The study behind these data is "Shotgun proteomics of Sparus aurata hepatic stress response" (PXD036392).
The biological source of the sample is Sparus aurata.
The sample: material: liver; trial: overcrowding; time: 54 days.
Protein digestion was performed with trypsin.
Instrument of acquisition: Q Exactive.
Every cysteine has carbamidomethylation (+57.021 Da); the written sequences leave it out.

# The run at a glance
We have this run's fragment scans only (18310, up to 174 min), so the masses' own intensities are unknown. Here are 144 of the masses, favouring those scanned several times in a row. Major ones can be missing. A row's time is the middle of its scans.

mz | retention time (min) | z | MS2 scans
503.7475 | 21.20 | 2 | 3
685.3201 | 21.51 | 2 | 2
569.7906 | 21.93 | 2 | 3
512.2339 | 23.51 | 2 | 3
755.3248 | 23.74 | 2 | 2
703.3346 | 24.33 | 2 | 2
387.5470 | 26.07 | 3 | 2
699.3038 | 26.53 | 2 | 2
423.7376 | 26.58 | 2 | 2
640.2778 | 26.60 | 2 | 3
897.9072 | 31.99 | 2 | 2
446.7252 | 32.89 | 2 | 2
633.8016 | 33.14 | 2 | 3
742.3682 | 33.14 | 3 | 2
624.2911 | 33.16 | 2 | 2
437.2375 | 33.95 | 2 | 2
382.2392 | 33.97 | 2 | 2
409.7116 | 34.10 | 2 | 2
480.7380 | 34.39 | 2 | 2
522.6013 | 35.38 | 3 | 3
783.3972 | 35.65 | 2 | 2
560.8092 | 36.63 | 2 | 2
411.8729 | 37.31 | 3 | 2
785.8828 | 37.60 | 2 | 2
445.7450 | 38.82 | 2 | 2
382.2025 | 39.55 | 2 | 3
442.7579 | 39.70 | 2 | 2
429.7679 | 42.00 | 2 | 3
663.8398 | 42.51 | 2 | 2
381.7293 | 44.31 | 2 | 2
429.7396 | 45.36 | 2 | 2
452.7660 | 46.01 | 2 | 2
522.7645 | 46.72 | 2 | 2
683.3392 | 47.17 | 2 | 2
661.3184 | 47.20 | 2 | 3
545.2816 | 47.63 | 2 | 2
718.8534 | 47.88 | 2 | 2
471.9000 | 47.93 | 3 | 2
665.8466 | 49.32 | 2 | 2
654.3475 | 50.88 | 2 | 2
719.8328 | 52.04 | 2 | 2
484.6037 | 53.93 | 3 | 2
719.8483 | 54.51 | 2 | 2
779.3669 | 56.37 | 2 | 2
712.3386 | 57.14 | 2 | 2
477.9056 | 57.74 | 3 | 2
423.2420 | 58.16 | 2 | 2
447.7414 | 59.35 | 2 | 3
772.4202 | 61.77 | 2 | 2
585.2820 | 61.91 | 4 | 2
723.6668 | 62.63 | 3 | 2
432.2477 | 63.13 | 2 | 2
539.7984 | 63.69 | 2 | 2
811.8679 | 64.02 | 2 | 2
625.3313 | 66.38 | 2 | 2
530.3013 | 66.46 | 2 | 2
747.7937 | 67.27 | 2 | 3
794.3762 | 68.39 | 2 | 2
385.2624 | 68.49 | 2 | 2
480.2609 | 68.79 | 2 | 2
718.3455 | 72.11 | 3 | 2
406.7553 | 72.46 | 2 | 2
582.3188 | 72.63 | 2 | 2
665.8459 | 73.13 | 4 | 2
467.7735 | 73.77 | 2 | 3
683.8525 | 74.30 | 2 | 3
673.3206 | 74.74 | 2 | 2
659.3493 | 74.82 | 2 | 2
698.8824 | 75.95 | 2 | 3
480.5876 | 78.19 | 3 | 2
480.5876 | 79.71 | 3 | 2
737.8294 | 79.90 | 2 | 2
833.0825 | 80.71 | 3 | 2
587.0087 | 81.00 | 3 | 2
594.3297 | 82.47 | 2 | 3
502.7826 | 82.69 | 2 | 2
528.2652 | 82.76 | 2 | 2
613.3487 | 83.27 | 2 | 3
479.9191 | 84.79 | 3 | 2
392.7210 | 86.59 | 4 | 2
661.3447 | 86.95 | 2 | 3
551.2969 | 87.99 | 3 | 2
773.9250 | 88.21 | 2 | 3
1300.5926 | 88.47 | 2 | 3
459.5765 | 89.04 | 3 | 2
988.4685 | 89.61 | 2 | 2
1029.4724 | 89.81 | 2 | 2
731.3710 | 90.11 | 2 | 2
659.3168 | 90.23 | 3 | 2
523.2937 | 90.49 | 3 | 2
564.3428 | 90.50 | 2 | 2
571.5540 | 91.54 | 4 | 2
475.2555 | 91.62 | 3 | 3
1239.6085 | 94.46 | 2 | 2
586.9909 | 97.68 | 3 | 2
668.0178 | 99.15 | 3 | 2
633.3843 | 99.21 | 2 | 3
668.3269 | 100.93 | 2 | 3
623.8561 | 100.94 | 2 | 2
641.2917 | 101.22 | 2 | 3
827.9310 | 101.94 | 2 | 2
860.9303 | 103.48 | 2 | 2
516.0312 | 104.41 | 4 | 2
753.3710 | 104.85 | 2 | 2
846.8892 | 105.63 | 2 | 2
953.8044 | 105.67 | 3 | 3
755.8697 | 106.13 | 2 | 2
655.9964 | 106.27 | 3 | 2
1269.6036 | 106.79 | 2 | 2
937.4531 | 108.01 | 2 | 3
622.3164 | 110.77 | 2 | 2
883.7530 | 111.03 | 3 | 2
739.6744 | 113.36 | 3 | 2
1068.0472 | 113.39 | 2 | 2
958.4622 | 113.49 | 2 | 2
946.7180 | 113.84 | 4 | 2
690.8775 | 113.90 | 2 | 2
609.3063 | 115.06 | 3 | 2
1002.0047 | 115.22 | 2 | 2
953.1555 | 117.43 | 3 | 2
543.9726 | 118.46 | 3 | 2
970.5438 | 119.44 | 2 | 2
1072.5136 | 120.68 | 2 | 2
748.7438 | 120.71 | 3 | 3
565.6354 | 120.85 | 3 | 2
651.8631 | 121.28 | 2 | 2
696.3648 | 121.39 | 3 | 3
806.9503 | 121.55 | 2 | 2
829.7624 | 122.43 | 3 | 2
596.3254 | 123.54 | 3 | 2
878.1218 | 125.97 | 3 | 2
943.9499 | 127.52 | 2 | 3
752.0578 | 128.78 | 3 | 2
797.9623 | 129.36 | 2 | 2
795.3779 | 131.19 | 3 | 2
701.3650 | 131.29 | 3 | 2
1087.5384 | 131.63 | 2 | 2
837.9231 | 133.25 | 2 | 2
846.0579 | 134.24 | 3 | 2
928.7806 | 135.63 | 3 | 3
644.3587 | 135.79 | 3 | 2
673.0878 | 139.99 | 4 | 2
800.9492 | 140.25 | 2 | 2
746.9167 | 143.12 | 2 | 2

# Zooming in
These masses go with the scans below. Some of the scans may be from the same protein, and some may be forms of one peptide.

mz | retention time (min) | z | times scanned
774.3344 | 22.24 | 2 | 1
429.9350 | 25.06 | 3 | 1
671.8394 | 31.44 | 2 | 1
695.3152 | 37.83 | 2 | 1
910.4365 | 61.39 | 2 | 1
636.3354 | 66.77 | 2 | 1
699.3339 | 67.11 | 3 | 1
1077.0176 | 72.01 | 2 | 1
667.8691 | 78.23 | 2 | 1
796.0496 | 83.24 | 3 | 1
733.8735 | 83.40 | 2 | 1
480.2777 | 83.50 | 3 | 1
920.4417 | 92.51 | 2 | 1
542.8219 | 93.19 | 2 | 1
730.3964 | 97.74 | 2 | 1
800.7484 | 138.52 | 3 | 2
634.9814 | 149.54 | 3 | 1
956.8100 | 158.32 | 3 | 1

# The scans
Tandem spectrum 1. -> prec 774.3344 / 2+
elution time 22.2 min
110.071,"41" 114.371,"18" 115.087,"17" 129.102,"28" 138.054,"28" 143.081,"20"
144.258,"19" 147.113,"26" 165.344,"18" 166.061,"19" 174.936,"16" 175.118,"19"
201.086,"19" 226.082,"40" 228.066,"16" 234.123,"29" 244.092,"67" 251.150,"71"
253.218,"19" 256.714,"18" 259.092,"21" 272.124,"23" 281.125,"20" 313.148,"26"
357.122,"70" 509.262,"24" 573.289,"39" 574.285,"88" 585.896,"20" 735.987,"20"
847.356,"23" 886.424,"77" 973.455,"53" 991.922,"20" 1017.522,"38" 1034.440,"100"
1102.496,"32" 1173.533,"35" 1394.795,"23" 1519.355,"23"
Interpretation: ENMAESPNTPNTDK
Confidence in the match: very high, 99%
Identified fragments: y1-H2O = 129.102; y1 = 147.113; b2-H2O = 226.082; b2 = 244.092; int PNT = 313.148; b3-H2O = 357.122; y5 = 574.285; y8 = 886.424; y9 = 973.455; y10 = 1102.496; y11 = 1173.533

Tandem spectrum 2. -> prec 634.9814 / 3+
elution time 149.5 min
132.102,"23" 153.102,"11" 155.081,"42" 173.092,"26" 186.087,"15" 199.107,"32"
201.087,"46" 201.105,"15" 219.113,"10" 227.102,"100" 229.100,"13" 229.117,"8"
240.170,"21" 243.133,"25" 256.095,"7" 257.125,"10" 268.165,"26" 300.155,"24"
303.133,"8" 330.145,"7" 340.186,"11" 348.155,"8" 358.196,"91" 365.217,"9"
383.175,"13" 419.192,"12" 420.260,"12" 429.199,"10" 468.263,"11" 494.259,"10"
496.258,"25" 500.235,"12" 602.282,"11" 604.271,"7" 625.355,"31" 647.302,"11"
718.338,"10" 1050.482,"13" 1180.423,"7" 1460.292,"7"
Interpretation: AEVEAFAGQFPMPGLPEL
Confidence in the match: very high, 99%
Identified fragments: y1 = 132.102; int PG = 155.081; a2 = 173.092; int GQ = 186.087; int PE-CO = 199.107; b2 = 201.087; int PM-CO = 201.105; int AF = 219.113; int PE = 227.102; int PM = 229.100; int EV = 229.117; y2-H2O = 243.133; int AGQ = 257.125; int PGL = 268.165; b3 = 300.155; int EAF-H2O = 330.145; y3-H2O = 340.186; int EAF = 348.155; y3 = 358.196; int PGLP = 365.217; int PMPG = 383.175; int EAFA = 419.192; b4 = 429.199; int PGLPE = 494.259; int PMPGL = 496.258; b5 = 500.235; y6 = 625.355; b6 = 647.302; b7 = 718.338; b10 = 1050.482

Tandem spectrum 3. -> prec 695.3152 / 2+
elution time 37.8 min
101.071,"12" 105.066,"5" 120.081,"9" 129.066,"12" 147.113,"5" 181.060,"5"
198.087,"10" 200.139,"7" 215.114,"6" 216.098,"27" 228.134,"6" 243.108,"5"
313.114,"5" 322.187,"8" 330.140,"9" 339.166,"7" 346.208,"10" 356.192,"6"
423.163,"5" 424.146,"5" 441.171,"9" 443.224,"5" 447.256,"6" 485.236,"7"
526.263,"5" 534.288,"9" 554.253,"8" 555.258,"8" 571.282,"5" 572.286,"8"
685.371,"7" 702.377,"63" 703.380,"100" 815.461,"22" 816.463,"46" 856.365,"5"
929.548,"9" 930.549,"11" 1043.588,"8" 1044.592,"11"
Interpretation: FSEVASQYSEDK
Confidence in the match: low, 60%
Not ruled out: something else [low, 40%]
Identified fragments: imm. Q = 101.071; imm. F = 120.081; y1 = 147.113; y7 = 856.365

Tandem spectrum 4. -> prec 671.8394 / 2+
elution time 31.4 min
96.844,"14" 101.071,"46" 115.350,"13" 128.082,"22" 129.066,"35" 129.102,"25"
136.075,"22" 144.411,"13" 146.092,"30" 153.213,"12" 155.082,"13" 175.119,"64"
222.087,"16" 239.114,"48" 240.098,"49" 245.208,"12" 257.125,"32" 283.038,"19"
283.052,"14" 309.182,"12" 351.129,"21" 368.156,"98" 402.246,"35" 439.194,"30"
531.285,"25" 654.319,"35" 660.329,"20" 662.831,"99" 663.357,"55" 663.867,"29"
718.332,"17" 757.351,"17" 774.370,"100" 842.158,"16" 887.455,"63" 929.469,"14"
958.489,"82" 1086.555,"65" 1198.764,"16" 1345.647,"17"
Interpretation: QQQALNEENLR
Confidence in the match: very high, 99%
Identified fragments: a1 = 101.071; y1 = 175.119; b2-H2O = 239.114; b2-NH3 = 240.098; b2 = 257.125; b3-NH3 = 368.156; y3 = 402.246; b4-NH3 = 439.194; y4 = 531.285; y5 = 660.329; prec-H2O++ = 662.831; y6-NH3 = 757.351; y6 = 774.370; y7 = 887.455; y8 = 958.489; y9 = 1086.555

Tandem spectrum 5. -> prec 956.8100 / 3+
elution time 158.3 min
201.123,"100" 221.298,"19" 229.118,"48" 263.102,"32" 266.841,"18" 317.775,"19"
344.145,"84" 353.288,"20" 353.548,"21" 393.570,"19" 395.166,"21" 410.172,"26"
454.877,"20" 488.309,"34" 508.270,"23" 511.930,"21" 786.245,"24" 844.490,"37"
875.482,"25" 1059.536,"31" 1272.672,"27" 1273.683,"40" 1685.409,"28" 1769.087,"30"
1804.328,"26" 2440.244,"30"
Interpretation: DIDFFIAEFFDHVEEAVWAVEVLK
Confidence in the match: high, 90%
Identified fragments: a2 = 201.123; b2 = 229.118; int DF = 263.102; b3 = 344.145; int DFF = 410.172; y4 = 488.309; y7 = 844.490; y18++ = 1059.536; y11 = 1272.672; y11 iso1 = 1273.683

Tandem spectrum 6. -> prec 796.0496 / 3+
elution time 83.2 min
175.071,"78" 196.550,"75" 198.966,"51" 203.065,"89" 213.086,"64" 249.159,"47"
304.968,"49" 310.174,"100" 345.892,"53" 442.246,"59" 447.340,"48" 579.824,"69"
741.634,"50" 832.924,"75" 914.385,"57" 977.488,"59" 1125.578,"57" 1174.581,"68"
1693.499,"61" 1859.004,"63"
Interpretation: SDETTSTLTIYHANVDSAGIYK
Confidence in the match: low, 60%
Not ruled out: something else [low, 40%]
Identified fragments: a2 = 175.071; b2 = 203.065; y2 = 310.174; y15++ = 832.924; y18++ = 977.488; y11 = 1174.581

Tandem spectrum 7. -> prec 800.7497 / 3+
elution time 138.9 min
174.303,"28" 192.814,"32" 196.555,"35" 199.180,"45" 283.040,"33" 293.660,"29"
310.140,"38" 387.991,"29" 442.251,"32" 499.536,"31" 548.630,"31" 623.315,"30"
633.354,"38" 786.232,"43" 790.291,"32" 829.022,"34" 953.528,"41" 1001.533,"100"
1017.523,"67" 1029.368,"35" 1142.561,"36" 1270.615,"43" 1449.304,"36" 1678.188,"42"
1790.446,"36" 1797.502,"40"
Interpretation: LLSDGHLMFQQIPLVEIDGM(+15.99)K
Confidence in the match: low, 60%
Not ruled out: something else [low, 40%]
Identified fragments: a2 = 199.180; b6 = 623.315; y9-CH4SO = 953.528; y9 = 1017.523; b10 = 1142.561; b11 = 1270.615

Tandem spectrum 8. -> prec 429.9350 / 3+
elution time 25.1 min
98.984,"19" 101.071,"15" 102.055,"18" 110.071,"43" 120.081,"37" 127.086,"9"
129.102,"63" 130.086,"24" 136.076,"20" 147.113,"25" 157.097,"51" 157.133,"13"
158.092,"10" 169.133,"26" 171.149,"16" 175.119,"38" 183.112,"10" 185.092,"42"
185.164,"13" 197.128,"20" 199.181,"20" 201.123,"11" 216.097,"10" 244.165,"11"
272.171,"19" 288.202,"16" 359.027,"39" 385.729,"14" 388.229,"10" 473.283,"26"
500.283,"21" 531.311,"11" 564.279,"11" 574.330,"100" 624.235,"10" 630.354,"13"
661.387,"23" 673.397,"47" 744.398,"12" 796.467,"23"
Interpretation: LIHKPVSLQPR
Confidence in the match: high, 90%
Identified fragments: imm. Q = 101.071; imm. H = 110.071; y1-NH3 = 158.092; y1 = 175.119; a2 = 199.181; y2 = 272.171; y9++ = 531.311; y7 = 796.467

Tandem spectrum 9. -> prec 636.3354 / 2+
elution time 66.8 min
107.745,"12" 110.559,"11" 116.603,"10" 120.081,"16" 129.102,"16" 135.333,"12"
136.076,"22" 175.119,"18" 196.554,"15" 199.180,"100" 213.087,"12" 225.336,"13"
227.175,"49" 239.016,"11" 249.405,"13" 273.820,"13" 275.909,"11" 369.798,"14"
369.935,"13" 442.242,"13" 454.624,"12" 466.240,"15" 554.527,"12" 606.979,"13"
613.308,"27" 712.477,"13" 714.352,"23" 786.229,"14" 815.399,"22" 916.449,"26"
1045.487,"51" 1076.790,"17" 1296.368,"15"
Interpretation: ILETTTFYQR
Confidence in the match: very high, 99%
Identified fragments: imm. F = 120.081; imm. Y = 136.076; y1 = 175.119; a2 = 199.180; b2 = 227.175; y3 = 466.240; y4 = 613.308; y5 = 714.352; y6 = 815.399; y7 = 916.449; y8 = 1045.487

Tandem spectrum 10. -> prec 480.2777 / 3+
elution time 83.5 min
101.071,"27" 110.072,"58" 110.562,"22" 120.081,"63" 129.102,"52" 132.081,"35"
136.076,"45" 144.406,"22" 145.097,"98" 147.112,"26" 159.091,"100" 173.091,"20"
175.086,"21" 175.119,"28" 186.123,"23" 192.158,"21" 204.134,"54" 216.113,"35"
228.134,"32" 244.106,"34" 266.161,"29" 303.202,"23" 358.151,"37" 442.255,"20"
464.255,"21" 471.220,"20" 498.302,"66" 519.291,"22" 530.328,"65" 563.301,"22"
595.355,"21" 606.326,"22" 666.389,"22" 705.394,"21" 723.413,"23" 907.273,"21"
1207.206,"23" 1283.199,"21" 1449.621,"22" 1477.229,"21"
Interpretation: IIRDPAGWLNVGK
Confidence in the match: very high, 99%
Identified fragments: y1-H2O = 129.102; y1 = 147.112; imm. W = 159.091; y2-H2O = 186.123; y2 = 204.134; y3 = 303.202; b4 = 498.302; y5 = 530.328; b5 = 595.355; b6 = 666.389; b7 = 723.413

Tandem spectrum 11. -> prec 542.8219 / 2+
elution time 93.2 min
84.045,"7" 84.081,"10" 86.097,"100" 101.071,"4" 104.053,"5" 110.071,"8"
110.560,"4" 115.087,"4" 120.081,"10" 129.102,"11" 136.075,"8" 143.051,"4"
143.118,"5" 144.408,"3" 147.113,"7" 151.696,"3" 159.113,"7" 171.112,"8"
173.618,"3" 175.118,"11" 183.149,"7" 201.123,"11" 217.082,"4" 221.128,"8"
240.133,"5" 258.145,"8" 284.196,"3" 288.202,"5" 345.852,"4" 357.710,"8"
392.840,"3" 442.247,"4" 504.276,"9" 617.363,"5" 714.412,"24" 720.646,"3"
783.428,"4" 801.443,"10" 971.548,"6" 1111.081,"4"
Interpretation: LGISPLSELR
Confidence in the match: very high, 99%
Identified fragments: imm. E-H2O = 84.045; imm. L/I = 86.097; a2 = 143.118; b2 = 171.112; y1 = 175.118; int IS = 201.123; int SE = 217.082; int GIS-H2O = 240.133; int GIS = 258.145; b3 = 284.196; y2 = 288.202; y6++ = 357.710; y4 = 504.276; y5 = 617.363; y6 = 714.412; y7-H2O = 783.428; y7 = 801.443; y9 = 971.548

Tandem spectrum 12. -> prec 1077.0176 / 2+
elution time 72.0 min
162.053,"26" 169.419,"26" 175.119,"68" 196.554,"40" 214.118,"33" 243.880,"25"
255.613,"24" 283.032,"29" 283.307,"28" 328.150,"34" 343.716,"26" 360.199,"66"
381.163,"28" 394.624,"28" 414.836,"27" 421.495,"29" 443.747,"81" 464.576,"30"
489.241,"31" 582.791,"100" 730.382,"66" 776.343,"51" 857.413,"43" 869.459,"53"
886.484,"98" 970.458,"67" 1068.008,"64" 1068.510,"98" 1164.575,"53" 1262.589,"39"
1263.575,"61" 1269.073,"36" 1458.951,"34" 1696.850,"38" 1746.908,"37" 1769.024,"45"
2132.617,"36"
Interpretation: VNPETGYIDYDRLQENAR
Confidence in the match: high, 90%
Identified fragments: y1 = 175.119; b2 = 214.118; int PET = 328.150; y3 = 360.199; y4 = 489.241; y9++ = 582.791; y6 = 730.382; y14++ = 857.413; y7-NH3 = 869.459; y7 = 886.484; y16++ = 970.458; prec-H2O++ = 1068.008; prec-NH3++ = 1068.510; y9 = 1164.575

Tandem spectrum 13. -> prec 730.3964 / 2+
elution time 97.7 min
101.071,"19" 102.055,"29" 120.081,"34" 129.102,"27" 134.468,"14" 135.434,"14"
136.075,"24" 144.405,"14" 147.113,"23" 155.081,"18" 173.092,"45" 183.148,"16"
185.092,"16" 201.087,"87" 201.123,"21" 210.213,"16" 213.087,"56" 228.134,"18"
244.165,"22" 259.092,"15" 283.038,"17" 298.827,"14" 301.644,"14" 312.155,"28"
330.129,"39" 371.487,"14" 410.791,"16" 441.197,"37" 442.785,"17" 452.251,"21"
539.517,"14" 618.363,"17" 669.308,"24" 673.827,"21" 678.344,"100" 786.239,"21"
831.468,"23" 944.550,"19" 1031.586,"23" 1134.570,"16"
Interpretation: AEEVSLNVFVQPK
Confidence in the match: very high, 99%
Identified fragments: imm. Q = 101.071; imm. E = 102.055; imm. F = 120.081; y1-H2O = 129.102; y1 = 147.113; a2 = 173.092; b2 = 201.087; y2 = 244.165; b3 = 330.129; y5 = 618.363; y7 = 831.468; y8 = 944.550; y9 = 1031.586

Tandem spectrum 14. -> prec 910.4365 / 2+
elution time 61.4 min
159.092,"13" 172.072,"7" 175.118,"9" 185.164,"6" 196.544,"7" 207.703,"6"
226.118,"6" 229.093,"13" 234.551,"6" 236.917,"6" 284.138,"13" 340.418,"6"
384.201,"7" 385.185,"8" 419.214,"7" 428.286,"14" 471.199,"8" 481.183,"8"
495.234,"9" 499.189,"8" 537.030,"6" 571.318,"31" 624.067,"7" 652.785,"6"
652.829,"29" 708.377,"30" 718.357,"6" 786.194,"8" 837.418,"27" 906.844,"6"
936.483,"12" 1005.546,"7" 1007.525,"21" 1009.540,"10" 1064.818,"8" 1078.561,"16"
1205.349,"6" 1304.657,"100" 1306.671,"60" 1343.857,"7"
Interpretation: GGNWTPEAAVEHPEAVR
Confidence in the match: very high, 99%
Identified fragments: imm. W = 159.092; int GN = 172.072; y1 = 175.118; b3 = 229.093; int WTP = 385.185; b5-NH3 = 499.189; y5 = 571.318; y12++ = 652.829; y6 = 708.377; y7 = 837.418; y8 = 936.483; y9 = 1007.525; y10 = 1078.561; y12 = 1304.657

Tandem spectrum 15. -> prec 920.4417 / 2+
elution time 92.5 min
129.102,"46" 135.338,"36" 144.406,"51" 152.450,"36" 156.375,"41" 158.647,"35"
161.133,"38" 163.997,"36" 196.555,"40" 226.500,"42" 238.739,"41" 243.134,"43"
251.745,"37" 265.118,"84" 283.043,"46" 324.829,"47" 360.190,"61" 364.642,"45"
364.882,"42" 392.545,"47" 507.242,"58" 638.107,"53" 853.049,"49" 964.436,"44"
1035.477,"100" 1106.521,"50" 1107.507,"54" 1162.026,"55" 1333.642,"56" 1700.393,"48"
Interpretation: YTLEVQAADMGGEGLTGK
Confidence in the match: high, 90%
Identified fragments: y1-H2O = 129.102; b2 = 265.118; b3-H2O = 360.190; b4 = 507.242; y10 = 964.436; y11 = 1035.477; y12 = 1106.521; y14 = 1333.642

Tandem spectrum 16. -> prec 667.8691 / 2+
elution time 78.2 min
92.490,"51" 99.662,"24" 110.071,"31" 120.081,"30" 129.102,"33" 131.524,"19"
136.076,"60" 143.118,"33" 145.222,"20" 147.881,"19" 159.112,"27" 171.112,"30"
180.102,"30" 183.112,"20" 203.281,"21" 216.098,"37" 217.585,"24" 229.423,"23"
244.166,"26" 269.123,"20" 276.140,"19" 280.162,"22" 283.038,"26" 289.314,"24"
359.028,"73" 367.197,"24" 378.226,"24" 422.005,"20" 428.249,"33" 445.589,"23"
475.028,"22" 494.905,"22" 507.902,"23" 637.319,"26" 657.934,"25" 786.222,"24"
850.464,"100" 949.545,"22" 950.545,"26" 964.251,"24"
Interpretation: VASQVAALDLGYK
Confidence in the match: high, 90%
Identified fragments: y1-H2O = 129.102; imm. Y = 136.076; a2 = 143.118; b2 = 171.112; y3 = 367.197; y8 = 850.464; y9 = 949.545; b10-H2O = 950.545

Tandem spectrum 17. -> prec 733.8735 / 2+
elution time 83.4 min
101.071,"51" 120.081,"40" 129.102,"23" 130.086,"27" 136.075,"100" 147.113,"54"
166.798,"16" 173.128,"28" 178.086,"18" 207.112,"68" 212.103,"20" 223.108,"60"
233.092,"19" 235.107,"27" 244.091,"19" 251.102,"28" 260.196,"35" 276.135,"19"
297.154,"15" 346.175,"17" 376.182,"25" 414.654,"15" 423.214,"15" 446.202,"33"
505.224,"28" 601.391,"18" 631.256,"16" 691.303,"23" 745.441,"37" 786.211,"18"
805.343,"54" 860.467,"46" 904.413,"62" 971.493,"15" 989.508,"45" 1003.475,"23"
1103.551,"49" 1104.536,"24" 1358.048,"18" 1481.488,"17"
Interpretation: YSLNEDGSELVIK
Confidence in the match: very high, 99%
Identified fragments: y1-H2O = 129.102; y1-NH3 = 130.086; imm. Y = 136.075; y1 = 147.113; a2 = 223.108; b2-H2O = 233.092; int NE = 244.091; b2 = 251.102; y2 = 260.196; b3-H2O = 346.175; y5 = 601.391; y7 = 745.441; y8 = 860.467; y9-H2O = 971.493; y9 = 989.508; y10 = 1103.551
Probable second peptide in the scan: SFQTVVNWENDK, charge 2, m/z 733.85; its peaks: b2 = 235.107; y3 = 376.182; y4 = 505.224; y5 = 691.303; y6 = 805.343; y7 = 904.413; y8 = 1003.475

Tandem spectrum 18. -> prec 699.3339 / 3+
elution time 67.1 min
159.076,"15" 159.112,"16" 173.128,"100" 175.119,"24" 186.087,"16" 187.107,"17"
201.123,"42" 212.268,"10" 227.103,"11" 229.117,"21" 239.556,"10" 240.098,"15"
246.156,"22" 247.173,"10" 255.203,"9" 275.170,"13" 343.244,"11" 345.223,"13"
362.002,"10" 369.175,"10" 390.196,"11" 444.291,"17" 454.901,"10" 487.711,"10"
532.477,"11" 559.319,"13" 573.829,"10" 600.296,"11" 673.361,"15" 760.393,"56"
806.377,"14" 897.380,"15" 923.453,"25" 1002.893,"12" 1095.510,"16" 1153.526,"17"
Interpretation: TVANVDVGSTGGDYSNDVVAR
Confidence in the match: very high, 99%
Identified fragments: int TG = 159.076; a2 = 173.128; y1 = 175.119; int AN = 186.087; b2 = 201.123; y2 = 246.156; y3 = 345.223; b4-NH3 = 369.175; y4 = 444.291; y5 = 559.319; b6 = 600.296; y6 = 673.361; y7 = 760.393; y8 = 923.453; y10 = 1095.510

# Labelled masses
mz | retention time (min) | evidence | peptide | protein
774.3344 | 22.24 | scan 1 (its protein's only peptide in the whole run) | ENMAESPNTPNTDK | ppp1r12c (rests on one peptide)
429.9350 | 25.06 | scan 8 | LIHKPVSLQPR | USP10
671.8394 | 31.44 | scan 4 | QQQALNEENLR | ATAD3A
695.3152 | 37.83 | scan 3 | FSEVASQYSEDK (uncertain) | PIN4, if the peptide is right
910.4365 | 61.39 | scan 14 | GGNWTPEAAVEHPEAVR | Betaine--homocysteine S-methyltransferase 1-like (A0A671UZA2)
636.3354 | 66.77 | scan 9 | ILETTTFYQR | UGGT1
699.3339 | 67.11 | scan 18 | TVANVDVGSTGGDYSNDVVAR | Lysozyme g (A0A671VMJ2)
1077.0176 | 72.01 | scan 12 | VNPETGYIDYDRLQENAR | SHMT1
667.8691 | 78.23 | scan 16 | VASQVAALDLGYK | NDUFS1
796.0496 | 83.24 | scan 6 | SDETTSTLTIYHANVDSAGIYK (uncertain) | NCAM1, if the peptide is right
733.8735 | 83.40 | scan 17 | YSLNEDGSELVIK | NCAM1
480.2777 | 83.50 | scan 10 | IIRDPAGWLNVGK | CDH1
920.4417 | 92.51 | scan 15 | YTLEVQAADMGGEGLTGK | CDH1
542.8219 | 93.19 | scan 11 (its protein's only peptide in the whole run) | LGISPLSELR | TPD52L1 (rests on one peptide)
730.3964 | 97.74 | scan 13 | AEEVSLNVFVQPK | NCAM1
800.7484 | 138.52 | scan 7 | LLSDGHLMFQQIPLVEIDGM(+15.99)K (uncertain) | Glutathione S-transferase (A0A671YM61), if the peptide is right
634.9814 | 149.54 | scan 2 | AEVEAFAGQFPMPGLPEL | SHMT1
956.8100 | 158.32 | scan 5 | DIDFFIAEFFDHVEEAVWAVEVLK | Betaine--homocysteine S-methyltransferase 1-like (A0A671UZA2)

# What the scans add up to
- Scans 2 and 12: 2 peptides of Serine hydroxymethyltransferase (SHMT1, A0A671WIA5). These scans cover residues 176-193 and 468-485 of its 485 residues.
- Scans 5 and 14: 2 peptides of Betaine--homocysteine S-methyltransferase 1-like (LOC115582329, A0A671UZA2). These scans cover residues 39-55 and 147-170 of its 368 residues.
- Scans 10 and 15: 2 peptides of Cadherin-1 (CDH1, A0A0E3DBY0). These scans cover residues 364-381 and 549-561 of its 902 residues.
- Scans 13 and 17: 2 peptides of Neural cell adhesion molecule 1a (NCAM1, A0A671VW79). These scans cover residues 281-293 and 315-327 of its 1014 residues. Scan 6 may belong here too.